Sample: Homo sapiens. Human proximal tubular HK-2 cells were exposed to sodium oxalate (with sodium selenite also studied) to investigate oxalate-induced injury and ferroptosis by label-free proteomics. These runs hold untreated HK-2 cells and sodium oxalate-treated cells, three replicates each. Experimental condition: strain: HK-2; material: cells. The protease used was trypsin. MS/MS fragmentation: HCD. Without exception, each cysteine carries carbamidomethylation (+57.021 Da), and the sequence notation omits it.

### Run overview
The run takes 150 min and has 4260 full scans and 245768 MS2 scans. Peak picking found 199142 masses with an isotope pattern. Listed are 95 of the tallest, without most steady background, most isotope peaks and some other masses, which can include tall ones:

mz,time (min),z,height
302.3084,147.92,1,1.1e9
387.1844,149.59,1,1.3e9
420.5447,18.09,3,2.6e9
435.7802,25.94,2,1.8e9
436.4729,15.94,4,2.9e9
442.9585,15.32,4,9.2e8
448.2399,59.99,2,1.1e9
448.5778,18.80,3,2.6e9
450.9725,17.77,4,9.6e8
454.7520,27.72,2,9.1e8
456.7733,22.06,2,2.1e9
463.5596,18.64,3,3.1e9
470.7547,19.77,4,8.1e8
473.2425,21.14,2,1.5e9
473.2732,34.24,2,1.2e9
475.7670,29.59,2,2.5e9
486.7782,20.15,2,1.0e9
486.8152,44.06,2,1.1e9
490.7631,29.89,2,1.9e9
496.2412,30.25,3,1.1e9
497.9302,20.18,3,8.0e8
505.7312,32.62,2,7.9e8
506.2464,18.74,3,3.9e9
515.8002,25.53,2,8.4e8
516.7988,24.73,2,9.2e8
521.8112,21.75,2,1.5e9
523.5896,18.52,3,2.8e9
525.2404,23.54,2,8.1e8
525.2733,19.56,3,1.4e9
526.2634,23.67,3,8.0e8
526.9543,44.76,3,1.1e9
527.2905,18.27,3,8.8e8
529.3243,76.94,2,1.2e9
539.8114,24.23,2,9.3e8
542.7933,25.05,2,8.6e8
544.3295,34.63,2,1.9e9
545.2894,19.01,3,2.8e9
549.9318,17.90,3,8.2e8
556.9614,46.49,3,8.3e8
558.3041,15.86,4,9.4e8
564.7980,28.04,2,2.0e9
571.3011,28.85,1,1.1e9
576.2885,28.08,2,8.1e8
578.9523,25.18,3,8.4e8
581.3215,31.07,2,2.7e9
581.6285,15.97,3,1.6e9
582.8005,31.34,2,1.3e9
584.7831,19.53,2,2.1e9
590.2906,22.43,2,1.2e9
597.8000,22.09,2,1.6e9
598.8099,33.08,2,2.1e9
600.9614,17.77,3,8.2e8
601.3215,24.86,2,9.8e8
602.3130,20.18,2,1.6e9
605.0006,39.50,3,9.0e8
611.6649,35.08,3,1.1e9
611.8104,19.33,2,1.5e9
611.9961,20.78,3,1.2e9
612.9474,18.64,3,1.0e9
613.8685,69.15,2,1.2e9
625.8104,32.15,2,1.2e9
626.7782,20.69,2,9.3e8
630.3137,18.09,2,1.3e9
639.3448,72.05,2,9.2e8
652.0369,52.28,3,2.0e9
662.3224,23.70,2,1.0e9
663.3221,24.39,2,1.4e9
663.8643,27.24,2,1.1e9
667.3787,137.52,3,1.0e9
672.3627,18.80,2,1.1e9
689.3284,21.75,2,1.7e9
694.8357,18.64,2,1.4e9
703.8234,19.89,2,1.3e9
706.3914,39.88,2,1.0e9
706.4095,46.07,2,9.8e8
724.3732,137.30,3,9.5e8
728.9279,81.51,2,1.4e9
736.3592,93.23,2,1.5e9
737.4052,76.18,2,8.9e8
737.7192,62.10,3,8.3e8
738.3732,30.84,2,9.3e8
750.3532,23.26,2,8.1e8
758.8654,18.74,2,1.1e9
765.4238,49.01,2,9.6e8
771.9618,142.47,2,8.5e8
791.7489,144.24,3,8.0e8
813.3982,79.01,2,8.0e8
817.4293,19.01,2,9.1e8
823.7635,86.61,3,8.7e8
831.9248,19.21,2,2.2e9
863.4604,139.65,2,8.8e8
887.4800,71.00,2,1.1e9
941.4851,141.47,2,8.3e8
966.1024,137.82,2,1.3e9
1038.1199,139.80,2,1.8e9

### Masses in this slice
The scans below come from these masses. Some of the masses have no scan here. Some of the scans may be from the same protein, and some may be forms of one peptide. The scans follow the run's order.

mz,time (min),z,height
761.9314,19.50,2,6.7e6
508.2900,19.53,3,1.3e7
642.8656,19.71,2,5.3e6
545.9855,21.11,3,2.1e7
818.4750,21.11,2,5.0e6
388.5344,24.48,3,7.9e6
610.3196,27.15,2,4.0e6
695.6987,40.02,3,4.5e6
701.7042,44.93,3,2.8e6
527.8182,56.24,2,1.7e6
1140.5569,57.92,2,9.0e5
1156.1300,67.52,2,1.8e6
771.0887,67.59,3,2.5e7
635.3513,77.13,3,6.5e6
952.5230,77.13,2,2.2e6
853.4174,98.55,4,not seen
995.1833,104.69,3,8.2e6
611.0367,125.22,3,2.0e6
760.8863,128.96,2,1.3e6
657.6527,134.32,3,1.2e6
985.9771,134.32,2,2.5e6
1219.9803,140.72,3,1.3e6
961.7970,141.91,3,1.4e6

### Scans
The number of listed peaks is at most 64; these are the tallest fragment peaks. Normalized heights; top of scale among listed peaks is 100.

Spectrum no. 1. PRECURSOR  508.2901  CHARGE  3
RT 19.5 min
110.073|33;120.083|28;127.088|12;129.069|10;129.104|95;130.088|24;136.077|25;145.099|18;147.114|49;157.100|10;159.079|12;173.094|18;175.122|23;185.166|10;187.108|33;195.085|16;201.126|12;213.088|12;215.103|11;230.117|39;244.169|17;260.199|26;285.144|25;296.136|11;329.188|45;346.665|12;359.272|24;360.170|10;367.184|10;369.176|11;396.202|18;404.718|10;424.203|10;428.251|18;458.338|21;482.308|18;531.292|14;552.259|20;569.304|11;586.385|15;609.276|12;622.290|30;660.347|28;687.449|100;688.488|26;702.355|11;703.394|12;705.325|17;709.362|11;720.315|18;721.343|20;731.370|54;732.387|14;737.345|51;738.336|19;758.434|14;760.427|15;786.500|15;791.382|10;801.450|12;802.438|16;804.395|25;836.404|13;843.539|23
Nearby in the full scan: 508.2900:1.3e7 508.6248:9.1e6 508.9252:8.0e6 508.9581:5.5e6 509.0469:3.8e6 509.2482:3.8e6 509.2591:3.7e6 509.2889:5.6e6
Candidate peptides:
* ATGHGQQGVTQVVLK, probability 0.99
From: Host cell factor 1 (HCFC1, P51610)
Ions assigned: 110.073 -> Imm-H | 129.104 -> y1-H2O | 130.088 -> y1-NH3 | 145.099 -> a2 | 147.114 -> y1 | 173.094 -> b2 | 230.117 -> b3 | 260.199 -> y2 | 329.188 -> internal VTQ | 359.272 -> y3 | 360.170 -> b8-H2O²⁺ | 367.184 -> b4 | 369.176 -> b8²⁺ | 396.202 -> a5 | 424.203 -> b5 | 458.338 -> y4 | 552.259 -> b6 | 586.385 -> y5 | 687.449 -> y6 | 720.315 -> b8-NH3 | 737.345 -> b8 | 786.500 -> y7 | 836.404 -> b9 | 843.539 -> y8

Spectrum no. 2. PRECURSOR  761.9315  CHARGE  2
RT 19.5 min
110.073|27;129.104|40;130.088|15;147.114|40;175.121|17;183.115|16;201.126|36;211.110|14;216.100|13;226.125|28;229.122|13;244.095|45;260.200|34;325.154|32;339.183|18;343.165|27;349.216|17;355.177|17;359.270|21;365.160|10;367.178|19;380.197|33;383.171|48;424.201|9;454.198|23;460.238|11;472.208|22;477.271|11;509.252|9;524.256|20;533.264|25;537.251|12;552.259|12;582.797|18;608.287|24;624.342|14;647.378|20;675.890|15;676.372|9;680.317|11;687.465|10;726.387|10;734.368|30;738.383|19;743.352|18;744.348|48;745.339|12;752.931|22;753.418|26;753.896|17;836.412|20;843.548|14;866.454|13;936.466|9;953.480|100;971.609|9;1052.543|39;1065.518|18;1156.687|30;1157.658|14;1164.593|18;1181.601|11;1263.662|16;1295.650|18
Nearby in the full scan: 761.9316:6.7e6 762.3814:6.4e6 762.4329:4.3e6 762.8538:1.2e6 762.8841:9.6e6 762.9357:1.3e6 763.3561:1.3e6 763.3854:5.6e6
Same neutral mass as scan 1, at another charge and at about the same time. Shared peaks include scan 1's b4, b5, b6, b9, y1, y2, y3 and y8.
Candidate peptides:
* ATGHGQQGVTQVVLK, probability 0.99
From: Host cell factor 1 (HCFC1, P51610)
Ions assigned: 110.073 -> Imm-H | 129.104 -> y1-H2O | 130.088 -> y1-NH3 | 147.114 -> y1 | 260.200 -> y2 | 339.183 -> a4 | 359.270 -> y3 | 367.178 -> b4 | 424.201 -> b5 | 524.256 -> b11-H2O²⁺ | 533.264 -> b11²⁺ | 552.259 -> b6 | 582.797 -> b12²⁺ | 647.378 -> y12²⁺ | 675.890 -> y13²⁺ | 680.317 -> b7 | 752.931 -> precursor-H2O²⁺ | 753.418 -> precursor-NH3²⁺ | 836.412 -> b9 | 843.548 -> y8 | 971.609 -> y9 | 1065.518 -> b11 | 1156.687 -> y11 | 1164.593 -> b12 | 1263.662 -> b13

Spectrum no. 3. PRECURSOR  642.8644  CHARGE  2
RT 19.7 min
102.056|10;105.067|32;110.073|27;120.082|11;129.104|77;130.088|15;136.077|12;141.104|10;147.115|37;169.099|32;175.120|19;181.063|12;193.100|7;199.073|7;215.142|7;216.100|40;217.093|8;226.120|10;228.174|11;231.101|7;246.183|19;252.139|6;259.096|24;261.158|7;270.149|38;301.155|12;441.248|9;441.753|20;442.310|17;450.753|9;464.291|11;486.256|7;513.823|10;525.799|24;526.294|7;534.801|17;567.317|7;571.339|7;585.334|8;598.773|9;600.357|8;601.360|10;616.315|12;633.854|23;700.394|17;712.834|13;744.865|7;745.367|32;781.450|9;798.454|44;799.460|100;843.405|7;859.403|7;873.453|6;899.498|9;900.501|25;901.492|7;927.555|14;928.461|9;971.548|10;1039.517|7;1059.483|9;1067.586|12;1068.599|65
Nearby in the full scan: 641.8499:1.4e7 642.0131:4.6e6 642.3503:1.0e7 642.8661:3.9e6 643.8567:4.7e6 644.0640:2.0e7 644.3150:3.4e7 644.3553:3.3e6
Candidate peptides:
* TALEAVPIDIDK, probability 0.40
* something else, probability 0.60
From: Nucleobindin-2 (NUCB2, P80303), if the peptide is right
Ions assigned: 102.056 -> Imm-E | 129.104 -> y1-H2O | 130.088 -> y1-NH3 | 147.115 -> y1 | 486.256 -> b5 | 567.317 -> b6-H2O | 585.334 -> b6 | 633.854 -> precursor-H2O²⁺ | 700.394 -> y6 | 781.450 -> y7-H2O | 799.460 -> y7

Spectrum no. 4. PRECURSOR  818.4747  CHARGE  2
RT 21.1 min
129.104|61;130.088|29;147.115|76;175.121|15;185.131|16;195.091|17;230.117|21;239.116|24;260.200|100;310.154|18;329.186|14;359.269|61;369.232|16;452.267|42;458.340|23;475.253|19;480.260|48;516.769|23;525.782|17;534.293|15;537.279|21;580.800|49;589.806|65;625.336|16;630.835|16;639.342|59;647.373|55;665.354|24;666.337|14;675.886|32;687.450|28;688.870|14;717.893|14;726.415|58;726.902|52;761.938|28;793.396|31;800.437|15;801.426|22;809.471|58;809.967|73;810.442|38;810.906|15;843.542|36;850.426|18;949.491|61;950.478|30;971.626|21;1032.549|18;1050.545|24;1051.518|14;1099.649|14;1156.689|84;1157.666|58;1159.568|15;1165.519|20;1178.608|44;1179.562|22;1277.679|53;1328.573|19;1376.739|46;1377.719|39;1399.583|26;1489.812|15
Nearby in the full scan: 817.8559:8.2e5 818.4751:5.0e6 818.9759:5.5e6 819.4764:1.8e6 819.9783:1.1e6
Against scan 1, this peptide measures about 113.09 Da heavier. The peaks in common include scan 1's y1, y2, y3, y4, y6 and y8. Shifted by that mass: that scan's b4 to 480.260 (b5 here), b5 to 537.279 (b6 here), b6 to 665.354 (b7 here), b8 to 850.426 (b9 here), b9 to 949.491 (b10 here).
Candidate peptides:
* IATGHGQQGVTQVVLK, probability 0.99
From: Host cell factor 1 (HCFC1, P51610)
Ions assigned: 129.104 -> y1-H2O | 130.088 -> y1-NH3 | 147.115 -> y1 | 185.131 -> b2 | 195.091 -> internal GH | 230.117 -> internal TQ | 260.200 -> y2 | 329.186 -> internal VTQ | 359.269 -> y3 | 452.267 -> a5 | 458.340 -> y4 | 475.253 -> b10²⁺ | 480.260 -> b5 | 516.769 -> b11-H2O²⁺ | 525.782 -> b11²⁺ | 537.279 -> b6 | 580.800 -> b12-H2O²⁺ | 589.806 -> b12²⁺ | 630.835 -> b13-NH3²⁺ | 639.342 -> b13²⁺ | 647.373 -> y12²⁺ | 665.354 -> b7 | 675.886 -> y13²⁺ | 687.450 -> y6 | 688.870 -> b14²⁺ | 717.893 -> y14-NH3²⁺ | 726.415 -> y14²⁺ | 761.938 -> y15²⁺ | 793.396 -> b8 | 809.471 -> precursor-H2O²⁺ | 809.967 -> precursor-NH3²⁺ | 843.542 -> y8 | 850.426 -> b9 | 949.491 -> b10 | 1032.549 -> b11-H2O | 1050.545 -> b11 | 1099.649 -> y10 | 1156.689 -> y11 | 1178.608 -> b12 | 1277.679 -> b13 | 1376.739 -> b14 | 1489.812 -> b15

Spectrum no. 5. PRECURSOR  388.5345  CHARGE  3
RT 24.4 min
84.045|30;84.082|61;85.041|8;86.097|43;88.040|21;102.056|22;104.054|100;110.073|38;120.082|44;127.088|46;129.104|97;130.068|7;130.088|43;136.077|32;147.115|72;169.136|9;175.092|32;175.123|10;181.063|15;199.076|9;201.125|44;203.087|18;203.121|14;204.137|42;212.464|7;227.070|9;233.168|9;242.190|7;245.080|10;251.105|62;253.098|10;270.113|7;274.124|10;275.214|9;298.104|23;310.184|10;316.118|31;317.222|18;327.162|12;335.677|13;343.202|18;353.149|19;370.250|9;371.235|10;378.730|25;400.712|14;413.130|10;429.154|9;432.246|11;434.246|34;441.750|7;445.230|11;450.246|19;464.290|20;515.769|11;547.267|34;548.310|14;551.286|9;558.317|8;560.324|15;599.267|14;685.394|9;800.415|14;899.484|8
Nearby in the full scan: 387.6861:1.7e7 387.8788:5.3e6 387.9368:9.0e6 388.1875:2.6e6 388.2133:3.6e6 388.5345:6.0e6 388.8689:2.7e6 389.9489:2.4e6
Candidate peptides:
* DYEPVHLYK, probability 0.35
* something else, probability 0.65
From: 5'-nucleotidase domain-containing protein 3 (NT5DC3, Q86UY8), if the peptide is right
Ions assigned: 84.045 -> Imm-E-H2O | 84.082 -> Imm-K-NH3 | 86.097 -> Imm-L/I | 88.040 -> a1 | 102.056 -> Imm-E | 110.073 -> Imm-H | 129.104 -> y1-H2O | 130.088 -> y1-NH3 | 136.077 -> Imm-Y | 147.115 -> y1 | 251.105 -> a2 | 378.730 -> y6²⁺ | 434.246 -> y7-H2O²⁺ | 515.769 -> y8-H2O²⁺ | 560.324 -> y4

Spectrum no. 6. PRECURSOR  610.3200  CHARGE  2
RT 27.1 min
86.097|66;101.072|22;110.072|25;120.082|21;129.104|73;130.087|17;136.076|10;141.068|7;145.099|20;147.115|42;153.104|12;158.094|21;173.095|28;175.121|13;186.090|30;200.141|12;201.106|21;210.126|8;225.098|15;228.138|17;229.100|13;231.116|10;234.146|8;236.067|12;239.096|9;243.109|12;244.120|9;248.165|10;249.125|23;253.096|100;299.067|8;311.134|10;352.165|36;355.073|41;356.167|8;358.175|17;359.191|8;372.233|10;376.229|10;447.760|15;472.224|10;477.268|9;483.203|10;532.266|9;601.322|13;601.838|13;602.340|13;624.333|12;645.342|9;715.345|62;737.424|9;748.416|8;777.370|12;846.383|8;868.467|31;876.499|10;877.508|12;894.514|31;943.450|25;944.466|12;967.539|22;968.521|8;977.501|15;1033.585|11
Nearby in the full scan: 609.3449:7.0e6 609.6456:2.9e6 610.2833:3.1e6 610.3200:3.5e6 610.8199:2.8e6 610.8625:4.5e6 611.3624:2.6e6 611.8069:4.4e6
Candidate peptides:
* DHVMLFTQTK, probability 0.99
From: Probable ATP-dependent RNA helicase DDX27 (DDX27, Q96GQ7)
Ions assigned: 86.097 -> Imm-L/I | 101.072 -> Imm-Q | 110.072 -> Imm-H | 120.082 -> Imm-F | 129.104 -> y1-H2O | 130.087 -> y1-NH3 | 147.115 -> y1 | 225.098 -> a2 | 248.165 -> y2 | 253.096 -> b2 | 352.165 -> b3 | 359.191 -> y3-NH3 | 376.229 -> y3 | 477.268 -> y4 | 483.203 -> b4 | 601.322 -> precursor-H2O²⁺ | 624.333 -> y5 | 737.424 -> y6 | 868.467 -> y7 | 967.539 -> y8

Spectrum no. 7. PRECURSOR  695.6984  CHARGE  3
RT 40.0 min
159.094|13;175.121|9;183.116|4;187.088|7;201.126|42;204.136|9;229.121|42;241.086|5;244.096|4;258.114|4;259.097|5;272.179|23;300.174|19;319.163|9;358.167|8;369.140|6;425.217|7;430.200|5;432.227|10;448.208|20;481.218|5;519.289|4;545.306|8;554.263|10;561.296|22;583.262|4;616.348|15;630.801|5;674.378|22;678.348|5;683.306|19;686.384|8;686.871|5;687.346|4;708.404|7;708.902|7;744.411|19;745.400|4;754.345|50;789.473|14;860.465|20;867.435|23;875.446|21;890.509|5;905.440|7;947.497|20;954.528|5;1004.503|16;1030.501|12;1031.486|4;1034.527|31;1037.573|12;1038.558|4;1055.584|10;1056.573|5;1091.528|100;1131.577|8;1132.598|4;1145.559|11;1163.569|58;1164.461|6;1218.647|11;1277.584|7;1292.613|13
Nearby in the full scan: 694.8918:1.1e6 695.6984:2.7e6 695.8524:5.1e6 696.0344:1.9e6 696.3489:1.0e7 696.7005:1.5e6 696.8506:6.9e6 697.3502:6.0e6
Candidate peptides:
* KPVLTQESATYIAEEYSR, probability 0.90
From: DNA replication licensing factor MCM3 (MCM3, P25205)
Ions assigned: 175.121 -> y1 | 425.217 -> y3 | 519.289 -> b10-H2O²⁺ | 554.263 -> y4 | 683.306 -> y5 | 754.345 -> y6 | 867.435 -> y7 | 954.528 -> b9 | 1030.501 -> y8 | 1037.573 -> b10-H2O | 1038.558 -> b10-NH3 | 1055.584 -> b10 | 1218.647 -> b11

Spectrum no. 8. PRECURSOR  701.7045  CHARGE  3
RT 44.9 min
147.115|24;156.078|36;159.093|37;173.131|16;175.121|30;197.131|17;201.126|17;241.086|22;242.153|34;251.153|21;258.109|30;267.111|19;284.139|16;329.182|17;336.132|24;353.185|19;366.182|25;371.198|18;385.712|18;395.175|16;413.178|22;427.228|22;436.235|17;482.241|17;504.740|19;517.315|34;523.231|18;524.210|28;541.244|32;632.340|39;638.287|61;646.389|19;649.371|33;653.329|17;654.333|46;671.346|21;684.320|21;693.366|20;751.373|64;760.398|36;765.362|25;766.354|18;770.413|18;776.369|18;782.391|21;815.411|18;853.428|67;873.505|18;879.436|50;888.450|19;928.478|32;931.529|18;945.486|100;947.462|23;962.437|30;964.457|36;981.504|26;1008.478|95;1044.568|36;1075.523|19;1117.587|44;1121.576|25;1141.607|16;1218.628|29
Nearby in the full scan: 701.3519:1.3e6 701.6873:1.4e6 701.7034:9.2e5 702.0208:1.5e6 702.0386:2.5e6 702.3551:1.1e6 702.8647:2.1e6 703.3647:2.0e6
Candidate peptides:
* QEAAASLVTSTVGQQN(deam)GSVVR, probability 0.90
From: Host cell factor 1 (HCFC1, P51610)
Ions assigned: 175.121 -> y1 | 241.086 -> b2-NH3 | 258.109 -> b2 | 517.315 -> y5 | 632.340 -> y6 | 653.329 -> b7-H2O | 671.346 -> b7 | 760.398 -> y7 | 770.413 -> b8 | 888.450 -> y8 | 945.486 -> y9 | 1044.568 -> y10 | 1141.607 -> b12-NH3

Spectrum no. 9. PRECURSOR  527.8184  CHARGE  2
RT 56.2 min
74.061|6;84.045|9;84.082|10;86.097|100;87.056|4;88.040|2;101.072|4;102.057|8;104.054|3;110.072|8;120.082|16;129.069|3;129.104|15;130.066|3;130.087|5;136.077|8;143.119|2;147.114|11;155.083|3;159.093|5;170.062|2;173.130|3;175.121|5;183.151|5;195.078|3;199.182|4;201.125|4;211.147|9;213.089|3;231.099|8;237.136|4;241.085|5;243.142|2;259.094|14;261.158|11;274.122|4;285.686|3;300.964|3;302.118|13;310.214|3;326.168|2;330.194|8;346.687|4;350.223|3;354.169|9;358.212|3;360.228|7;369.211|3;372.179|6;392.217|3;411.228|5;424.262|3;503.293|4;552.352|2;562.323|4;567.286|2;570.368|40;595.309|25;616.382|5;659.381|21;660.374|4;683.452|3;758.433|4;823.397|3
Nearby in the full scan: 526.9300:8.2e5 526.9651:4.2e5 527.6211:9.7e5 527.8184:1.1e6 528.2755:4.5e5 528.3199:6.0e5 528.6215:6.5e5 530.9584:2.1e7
Candidate peptides:
* EELIPLVNK, probability 0.99
From: Dynamin-2 (DNM2, P50570)
Ions assigned: 84.045 -> Imm-E-H2O | 84.082 -> Imm-K-NH3 | 86.097 -> Imm-L/I | 87.056 -> Imm-N | 102.057 -> a1 | 129.104 -> y1-H2O | 130.087 -> y1-NH3 | 147.114 -> y1 | 183.151 -> internal IP-CO | 211.147 -> internal IP | 231.099 -> a2 | 241.085 -> b2-H2O | 259.094 -> b2 | 261.158 -> y2 | 285.686 -> y5²⁺ | 310.214 -> internal PLV | 354.169 -> b3-H2O | 360.228 -> y3 | 372.179 -> b3 | 424.262 -> internal PLVN | 570.368 -> y5 | 683.452 -> y6

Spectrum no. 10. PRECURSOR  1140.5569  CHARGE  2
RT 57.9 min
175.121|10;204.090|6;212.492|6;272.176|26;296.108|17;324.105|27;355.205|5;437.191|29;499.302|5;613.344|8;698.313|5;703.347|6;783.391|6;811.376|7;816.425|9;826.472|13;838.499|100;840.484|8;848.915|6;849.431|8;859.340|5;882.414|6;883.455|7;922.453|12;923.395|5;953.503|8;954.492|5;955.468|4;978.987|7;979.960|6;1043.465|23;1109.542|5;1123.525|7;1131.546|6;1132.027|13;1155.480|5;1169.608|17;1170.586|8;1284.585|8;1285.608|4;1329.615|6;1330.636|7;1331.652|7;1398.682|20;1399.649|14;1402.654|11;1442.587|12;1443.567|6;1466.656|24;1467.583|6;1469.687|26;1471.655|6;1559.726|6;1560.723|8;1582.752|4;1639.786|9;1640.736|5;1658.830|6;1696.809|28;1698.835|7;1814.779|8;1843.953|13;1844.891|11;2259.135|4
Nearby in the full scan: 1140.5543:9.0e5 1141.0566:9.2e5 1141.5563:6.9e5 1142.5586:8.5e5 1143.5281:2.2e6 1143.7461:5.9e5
Candidate peptides:
* CYLFGGLANDSEDPKNNIPR, probability 0.99
From: Host cell factor 1 (HCFC1, P51610)
Ions assigned: 175.121 -> y1 | 272.176 -> y2 | 296.108 -> a2 | 324.105 -> b2 | 437.191 -> b3 | 499.302 -> y4 | 613.344 -> y5 | 783.391 -> y14-NH3²⁺ | 811.376 -> b7 | 838.499 -> y7 | 848.915 -> y16²⁺ | 882.414 -> b8 | 922.453 -> y17²⁺ | 953.503 -> y8 | 978.987 -> y18²⁺ | 1131.546 -> precursor-H2O²⁺ | 1132.027 -> precursor-NH3²⁺ | 1169.608 -> y10 | 1398.682 -> y12 | 1442.587 -> b13 | 1469.687 -> y13 | 1582.752 -> y14 | 1639.786 -> y15 | 1696.809 -> y16

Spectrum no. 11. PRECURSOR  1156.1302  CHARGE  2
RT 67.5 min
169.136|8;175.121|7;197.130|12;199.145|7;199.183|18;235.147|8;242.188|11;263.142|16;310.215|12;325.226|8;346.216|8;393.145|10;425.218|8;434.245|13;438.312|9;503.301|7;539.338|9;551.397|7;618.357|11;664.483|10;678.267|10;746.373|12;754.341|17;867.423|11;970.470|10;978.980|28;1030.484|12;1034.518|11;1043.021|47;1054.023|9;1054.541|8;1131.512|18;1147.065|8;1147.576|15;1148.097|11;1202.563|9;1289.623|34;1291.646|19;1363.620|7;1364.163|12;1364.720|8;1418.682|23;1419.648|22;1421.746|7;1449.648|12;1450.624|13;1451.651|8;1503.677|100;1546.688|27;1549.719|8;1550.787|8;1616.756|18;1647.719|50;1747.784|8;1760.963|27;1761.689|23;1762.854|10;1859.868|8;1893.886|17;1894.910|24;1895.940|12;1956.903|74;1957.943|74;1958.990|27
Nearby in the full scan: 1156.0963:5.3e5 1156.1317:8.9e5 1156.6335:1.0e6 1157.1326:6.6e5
Relative to scan 7, the neutral mass is about 226.17 Da heavier. Recurring here: scan 7's y1, y3, y6, y7 and y8.
Candidate peptides:
* IIKPVLTQESATYIAEEYSR, probability 0.99
From: DNA replication licensing factor MCM3 (MCM3, P25205)
Ions assigned: 175.121 -> y1 | 199.183 -> a2 | 310.215 -> internal PVL | 425.218 -> y3 | 551.397 -> b5 | 664.483 -> b6 | 754.341 -> y6 | 867.423 -> y7 | 970.470 -> y17-NH3²⁺ | 978.980 -> y17²⁺ | 1030.484 -> y8 | 1034.518 -> y18-NH3²⁺ | 1043.021 -> y18²⁺ | 1131.512 -> y9 | 1202.563 -> y10 | 1289.623 -> y11 | 1546.688 -> y13 | 1647.719 -> y14 | 1859.868 -> y16

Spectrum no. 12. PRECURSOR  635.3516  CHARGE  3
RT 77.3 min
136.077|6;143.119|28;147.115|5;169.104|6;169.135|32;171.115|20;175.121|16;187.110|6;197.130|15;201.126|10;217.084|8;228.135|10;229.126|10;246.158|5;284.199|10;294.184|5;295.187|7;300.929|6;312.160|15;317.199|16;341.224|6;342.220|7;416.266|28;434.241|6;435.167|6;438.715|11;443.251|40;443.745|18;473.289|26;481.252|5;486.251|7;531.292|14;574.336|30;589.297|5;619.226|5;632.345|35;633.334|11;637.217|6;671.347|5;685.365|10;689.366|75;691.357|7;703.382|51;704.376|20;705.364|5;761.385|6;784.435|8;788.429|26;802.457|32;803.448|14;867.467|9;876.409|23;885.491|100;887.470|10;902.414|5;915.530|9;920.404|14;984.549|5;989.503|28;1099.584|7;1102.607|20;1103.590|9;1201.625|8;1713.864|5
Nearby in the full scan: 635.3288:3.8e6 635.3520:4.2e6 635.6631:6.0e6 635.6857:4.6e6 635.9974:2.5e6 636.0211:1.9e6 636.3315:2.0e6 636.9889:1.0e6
Candidate peptides:
* FKDEQIDILVATDVAAR, probability 0.99
From: Probable ATP-dependent RNA helicase DDX27 (DDX27, Q96GQ7)
Ions assigned: 175.121 -> y1 | 229.126 -> y2-NH3 | 246.158 -> y2 | 284.199 -> internal LVA | 317.199 -> y3 | 416.266 -> y4 | 438.715 -> b7²⁺ | 486.251 -> b8-H2O²⁺ | 531.292 -> y5 | 632.345 -> y6 | 685.365 -> y7-H2O | 703.382 -> y7 | 761.385 -> b6 | 784.435 -> y8-H2O | 802.457 -> y8 | 876.409 -> b7 | 915.530 -> y9 | 989.503 -> b8 | 1102.607 -> b9 | 1201.625 -> b10

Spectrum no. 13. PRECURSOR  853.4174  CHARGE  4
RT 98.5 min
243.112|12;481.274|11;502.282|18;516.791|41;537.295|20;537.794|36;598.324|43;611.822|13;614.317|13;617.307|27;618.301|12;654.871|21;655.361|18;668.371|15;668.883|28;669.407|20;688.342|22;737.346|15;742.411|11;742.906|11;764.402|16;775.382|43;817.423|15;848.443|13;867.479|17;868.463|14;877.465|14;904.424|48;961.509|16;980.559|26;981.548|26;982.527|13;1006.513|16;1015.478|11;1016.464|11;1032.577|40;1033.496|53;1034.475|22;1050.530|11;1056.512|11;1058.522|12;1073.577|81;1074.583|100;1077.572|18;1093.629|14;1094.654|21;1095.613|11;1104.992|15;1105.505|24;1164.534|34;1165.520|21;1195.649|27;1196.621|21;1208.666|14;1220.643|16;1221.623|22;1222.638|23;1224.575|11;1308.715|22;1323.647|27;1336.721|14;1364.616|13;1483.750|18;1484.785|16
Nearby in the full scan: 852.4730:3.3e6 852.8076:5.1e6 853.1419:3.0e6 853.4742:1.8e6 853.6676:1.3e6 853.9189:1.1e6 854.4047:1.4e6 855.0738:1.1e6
Candidate peptides:
* AFIHHELLAYLYSSADQSSLMEESADQAQR, probability 0.90
From: Dynamin-2 (DNM2, P50570)
Ions assigned: 481.274 -> b8²⁺ | 502.282 -> y4 | 516.791 -> b9²⁺ | 598.324 -> b10²⁺ | 617.307 -> y5 | 654.871 -> b11²⁺ | 688.342 -> y6 | 775.382 -> y7 | 848.443 -> b7 | 904.424 -> y8 | 961.509 -> b8 | 1015.478 -> b18-NH3²⁺ | 1032.577 -> b9 | 1058.522 -> b19-H2O²⁺ | 1195.649 -> b10 | 1308.715 -> b11 | 1364.616 -> y12

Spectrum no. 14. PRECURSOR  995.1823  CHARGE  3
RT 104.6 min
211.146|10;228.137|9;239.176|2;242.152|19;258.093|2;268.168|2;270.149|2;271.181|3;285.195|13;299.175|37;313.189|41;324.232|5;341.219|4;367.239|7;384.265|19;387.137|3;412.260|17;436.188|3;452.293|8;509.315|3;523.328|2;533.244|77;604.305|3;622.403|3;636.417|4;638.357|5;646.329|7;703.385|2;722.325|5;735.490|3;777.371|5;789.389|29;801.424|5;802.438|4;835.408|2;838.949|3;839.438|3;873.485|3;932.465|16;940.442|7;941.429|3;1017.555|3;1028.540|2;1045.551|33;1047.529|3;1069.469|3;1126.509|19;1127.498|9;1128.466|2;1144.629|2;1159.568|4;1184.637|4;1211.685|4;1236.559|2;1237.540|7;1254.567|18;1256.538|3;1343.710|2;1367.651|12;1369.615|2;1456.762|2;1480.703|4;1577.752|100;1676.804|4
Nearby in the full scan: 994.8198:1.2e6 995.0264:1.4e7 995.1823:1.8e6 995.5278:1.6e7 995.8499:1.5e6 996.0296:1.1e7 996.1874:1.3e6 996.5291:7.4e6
Candidate peptides:
* LQDAFSSIGQSCHLDLPQIAVVGGQSAGK, probability 0.90
From: Dynamin-2 (DNM2, P50570)
Ions assigned: 242.152 -> b2 | 604.305 -> y7 | 703.385 -> y8 | 802.438 -> y9 | 873.485 -> y10 | 1047.529 -> b10 | 1211.685 -> y13
Probably mixed in: AIGAVPLIQGEYMIPCEK (2+, m/z 995.03): 313.189 -> b4 | 412.260 -> b5 | 436.188 -> y3 | 509.315 -> b6 | 533.244 -> y4 | 646.329 -> y5 | 777.371 -> y6 | 1254.567 -> y10 | 1343.710 -> b13 | 1367.651 -> y11

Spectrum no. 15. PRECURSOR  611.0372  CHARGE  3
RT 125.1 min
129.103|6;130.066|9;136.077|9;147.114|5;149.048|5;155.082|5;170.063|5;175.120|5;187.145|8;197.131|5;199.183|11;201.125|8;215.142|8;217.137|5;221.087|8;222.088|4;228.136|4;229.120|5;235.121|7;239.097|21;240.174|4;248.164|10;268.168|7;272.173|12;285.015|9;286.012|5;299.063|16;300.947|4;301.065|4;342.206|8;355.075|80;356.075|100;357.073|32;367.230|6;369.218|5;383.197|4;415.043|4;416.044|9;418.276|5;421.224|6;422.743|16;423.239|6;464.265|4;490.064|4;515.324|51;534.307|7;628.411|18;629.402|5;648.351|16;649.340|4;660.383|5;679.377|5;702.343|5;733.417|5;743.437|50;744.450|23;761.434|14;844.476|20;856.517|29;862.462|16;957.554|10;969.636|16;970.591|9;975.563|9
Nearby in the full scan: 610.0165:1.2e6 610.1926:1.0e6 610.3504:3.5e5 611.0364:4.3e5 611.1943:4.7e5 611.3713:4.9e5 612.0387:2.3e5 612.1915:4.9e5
Candidate peptides:
* SPHVLNLTLIDLPGITK, probability 0.99
From: Dynamin-2 (DNM2, P50570) (or a close relative)
Ions assigned: 129.103 -> y1-H2O | 147.114 -> y1 | 201.125 -> y4-NH3²⁺ | 248.164 -> y2 | 268.168 -> internal LPG | 342.206 -> internal LID | 369.218 -> internal PGIT | 383.197 -> internal DLPG | 418.276 -> y4 | 421.224 -> b4 | 422.743 -> b8-H2O²⁺ | 423.239 -> b8-NH3²⁺ | 464.265 -> internal HVLN | 515.324 -> y5 | 534.307 -> b5 | 628.411 -> y6 | 648.351 -> b6 | 743.437 -> y7 | 761.434 -> b7 | 844.476 -> b8-H2O | 856.517 -> y8 | 957.554 -> b9-H2O | 975.563 -> b9

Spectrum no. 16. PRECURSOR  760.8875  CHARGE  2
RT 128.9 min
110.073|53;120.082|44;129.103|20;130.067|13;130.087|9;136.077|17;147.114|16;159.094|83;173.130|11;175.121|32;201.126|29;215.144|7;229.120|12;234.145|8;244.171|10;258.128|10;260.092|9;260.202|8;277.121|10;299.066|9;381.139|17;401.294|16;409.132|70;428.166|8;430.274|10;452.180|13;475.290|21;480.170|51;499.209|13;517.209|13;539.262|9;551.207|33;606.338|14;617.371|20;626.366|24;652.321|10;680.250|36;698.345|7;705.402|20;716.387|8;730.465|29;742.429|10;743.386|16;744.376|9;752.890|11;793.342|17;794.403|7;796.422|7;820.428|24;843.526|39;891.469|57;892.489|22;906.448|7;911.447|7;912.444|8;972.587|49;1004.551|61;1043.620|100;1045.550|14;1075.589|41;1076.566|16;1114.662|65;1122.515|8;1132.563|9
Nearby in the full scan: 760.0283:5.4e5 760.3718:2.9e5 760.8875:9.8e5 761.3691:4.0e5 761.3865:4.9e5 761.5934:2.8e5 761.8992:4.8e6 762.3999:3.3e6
Candidate peptides:
* DGSWALADVMSQLK, probability 0.99
From: Probable ATP-dependent RNA helicase DDX27 (DDX27, Q96GQ7)
Ions assigned: 129.103 -> y1-H2O | 130.087 -> y1-NH3 | 147.114 -> y1 | 159.094 -> Imm-W | 260.092 -> b3 | 260.202 -> y2 | 475.290 -> y4 | 517.209 -> b5 | 606.338 -> y5 | 705.402 -> y6 | 820.428 -> y7 | 891.469 -> y8 | 1004.551 -> y9 | 1075.589 -> y10

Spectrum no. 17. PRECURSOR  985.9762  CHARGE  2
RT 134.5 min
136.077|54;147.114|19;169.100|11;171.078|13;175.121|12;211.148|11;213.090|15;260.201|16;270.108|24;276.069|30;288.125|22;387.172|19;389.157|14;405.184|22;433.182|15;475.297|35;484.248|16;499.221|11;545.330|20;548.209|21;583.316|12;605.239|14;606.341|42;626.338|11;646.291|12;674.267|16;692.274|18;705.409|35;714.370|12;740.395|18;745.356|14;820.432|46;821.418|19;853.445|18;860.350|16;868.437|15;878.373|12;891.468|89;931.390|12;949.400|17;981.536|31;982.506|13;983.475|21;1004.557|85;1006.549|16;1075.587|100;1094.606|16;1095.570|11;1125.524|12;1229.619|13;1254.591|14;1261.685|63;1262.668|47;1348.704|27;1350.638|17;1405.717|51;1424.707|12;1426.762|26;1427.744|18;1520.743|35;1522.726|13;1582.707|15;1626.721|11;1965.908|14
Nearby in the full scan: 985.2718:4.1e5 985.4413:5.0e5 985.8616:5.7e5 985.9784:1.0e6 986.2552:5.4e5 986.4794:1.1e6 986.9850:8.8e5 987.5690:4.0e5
Relative to scan 16, this peptide measures about 450.18 Da heavier. The peaks in common include that scan's y2, y4, y5, y6, y7, y8, y9 and y10.
Candidate peptides:
* EGTYDGSWALADVMSQLK, probability 0.99
From: Probable ATP-dependent RNA helicase DDX27 (DDX27, Q96GQ7)
Ions assigned: 136.077 -> Imm-Y | 147.114 -> y1 | 260.201 -> y2 | 270.108 -> b3-H2O | 288.125 -> b3 | 433.182 -> b4-H2O | 475.297 -> y4 | 548.209 -> b5-H2O | 605.239 -> b6-H2O | 606.341 -> y5 | 705.409 -> y6 | 820.432 -> y7 | 891.468 -> y8 | 1004.557 -> y9 | 1075.587 -> y10 | 1261.685 -> y11 | 1348.704 -> y12 | 1405.717 -> y13 | 1520.743 -> y14

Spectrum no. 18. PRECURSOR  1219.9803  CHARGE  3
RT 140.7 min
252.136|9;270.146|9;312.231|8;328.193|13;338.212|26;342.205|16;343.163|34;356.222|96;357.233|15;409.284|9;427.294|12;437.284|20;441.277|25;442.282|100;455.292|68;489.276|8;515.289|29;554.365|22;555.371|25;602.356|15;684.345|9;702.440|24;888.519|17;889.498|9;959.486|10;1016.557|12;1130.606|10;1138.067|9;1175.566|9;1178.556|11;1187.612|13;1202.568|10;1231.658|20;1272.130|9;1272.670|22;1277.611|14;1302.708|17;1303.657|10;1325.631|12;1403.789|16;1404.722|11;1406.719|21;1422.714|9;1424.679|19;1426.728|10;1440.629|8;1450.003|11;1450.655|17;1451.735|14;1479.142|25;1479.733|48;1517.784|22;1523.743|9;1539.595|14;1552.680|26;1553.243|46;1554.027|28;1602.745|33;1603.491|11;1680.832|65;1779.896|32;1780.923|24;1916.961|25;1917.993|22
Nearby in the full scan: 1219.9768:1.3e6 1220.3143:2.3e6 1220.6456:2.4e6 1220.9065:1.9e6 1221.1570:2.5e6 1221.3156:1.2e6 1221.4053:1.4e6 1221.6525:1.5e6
Candidate peptides:
* ELIVVFGGGNEGIVDELHVYNTATNQWFIPAVR, probability 0.99
From: Host cell factor 1 (HCFC1, P51610)
Ions assigned: 312.231 -> internal IVV | 328.193 -> y3-NH3 | 338.212 -> b3-H2O | 356.222 -> b3 | 427.294 -> a4 | 437.284 -> b4-H2O | 442.282 -> y4 | 455.292 -> b4 | 554.365 -> b5 | 555.371 -> y5 | 702.440 -> y6 | 888.519 -> y7 | 1016.557 -> y8 | 1130.606 -> y9 | 1231.658 -> y10 | 1272.130 -> y22²⁺ | 1302.708 -> y11 | 1517.784 -> y13 | 1680.832 -> y14 | 1779.896 -> y15 | 1916.961 -> y16

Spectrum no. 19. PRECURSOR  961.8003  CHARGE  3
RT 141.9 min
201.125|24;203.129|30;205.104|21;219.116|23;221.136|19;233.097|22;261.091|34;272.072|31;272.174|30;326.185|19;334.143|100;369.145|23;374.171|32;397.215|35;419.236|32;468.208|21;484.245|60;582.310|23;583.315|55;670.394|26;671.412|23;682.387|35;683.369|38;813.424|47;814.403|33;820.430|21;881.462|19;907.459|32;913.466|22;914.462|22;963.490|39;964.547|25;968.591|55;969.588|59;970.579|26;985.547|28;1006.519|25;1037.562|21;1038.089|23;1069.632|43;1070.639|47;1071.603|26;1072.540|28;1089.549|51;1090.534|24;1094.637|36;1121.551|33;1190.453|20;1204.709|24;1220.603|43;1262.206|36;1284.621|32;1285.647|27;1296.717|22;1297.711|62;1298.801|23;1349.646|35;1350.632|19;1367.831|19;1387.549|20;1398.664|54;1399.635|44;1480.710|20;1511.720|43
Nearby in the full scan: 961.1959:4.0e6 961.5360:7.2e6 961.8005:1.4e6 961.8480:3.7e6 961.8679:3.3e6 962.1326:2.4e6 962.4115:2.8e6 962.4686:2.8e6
Candidate peptides:
* FADIYMASLSCLLNYDVSHTFYPR, probability 0.90
From: 5'-nucleotidase domain-containing protein 3 (NT5DC3, Q86UY8)
Ions assigned: 219.116 -> b2 | 272.174 -> y2 | 334.143 -> b3 | 582.310 -> y4 | 683.369 -> y5 | 820.430 -> y6 | 907.459 -> y7 | 1006.519 -> y8 | 1121.551 -> y9 | 1284.621 -> y10 | 1398.664 -> y11 | 1511.720 -> y12

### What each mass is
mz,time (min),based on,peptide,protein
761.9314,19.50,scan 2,ATGHGQQGVTQVVLK,HCFC1
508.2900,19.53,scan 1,ATGHGQQGVTQVVLK,HCFC1
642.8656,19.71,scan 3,TALEAVPIDIDK (only a guess),"NUCB2, if the peptide is right"
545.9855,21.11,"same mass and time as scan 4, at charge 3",IATGHGQQGVTQVVLK,HCFC1
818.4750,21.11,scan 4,IATGHGQQGVTQVVLK,HCFC1
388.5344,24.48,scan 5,DYEPVHLYK (only a guess),"NT5DC3, if the peptide is right"
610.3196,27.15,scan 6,DHVMLFTQTK,DDX27
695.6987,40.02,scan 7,KPVLTQESATYIAEEYSR,MCM3
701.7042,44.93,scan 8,QEAAASLVTSTVGQQN(deam)GSVVR,HCFC1
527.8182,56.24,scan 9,EELIPLVNK,DNM2
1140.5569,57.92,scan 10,CYLFGGLANDSEDPKNNIPR,HCFC1
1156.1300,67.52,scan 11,IIKPVLTQESATYIAEEYSR,MCM3
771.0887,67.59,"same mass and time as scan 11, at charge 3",IIKPVLTQESATYIAEEYSR,MCM3
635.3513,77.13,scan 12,FKDEQIDILVATDVAAR,DDX27
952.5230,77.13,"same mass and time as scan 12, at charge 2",FKDEQIDILVATDVAAR,DDX27
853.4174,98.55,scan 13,AFIHHELLAYLYSSADQSSLMEESADQAQR,DNM2
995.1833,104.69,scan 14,LQDAFSSIGQSCHLDLPQIAVVGGQSAGK,DNM2
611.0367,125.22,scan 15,SPHVLNLTLIDLPGITK,DNM2 (or a close relative)
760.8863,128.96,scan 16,DGSWALADVMSQLK,DDX27
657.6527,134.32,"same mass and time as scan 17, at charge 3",EGTYDGSWALADVMSQLK,DDX27
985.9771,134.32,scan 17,EGTYDGSWALADVMSQLK,DDX27
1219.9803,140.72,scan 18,ELIVVFGGGNEGIVDELHVYNTATNQWFIPAVR,HCFC1
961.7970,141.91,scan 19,FADIYMASLSCLLNYDVSHTFYPR,NT5DC3

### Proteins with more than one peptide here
- Scans 1, 2, 4, 8, 10 and 18: 5 peptides of Host cell factor 1 (HCFC1, P51610). These scans cover residues 43-75, 149-168, 821-836 and 1053-1073 of its 2035 residues.
- Scans 6, 12, 16 and 17: 4 peptides of Probable ATP-dependent RNA helicase DDX27 (DDX27, Q96GQ7). These scans cover residues 61-78, 433-442 and 478-494 of its 765 residues.
- Scans 7 and 11: 2 peptides of DNA replication licensing factor MCM3 (MCM3, P25205). These scans cover residues 577-596 of its 808 residues.
- Scans 9, 13, 14 and 15: 4 peptides of Dynamin-2 (DNM2, P50570). These scans cover residues 7-44, 126-142 and 689-718 of its 870 residues. 1 of the peptides could also come from a close relative.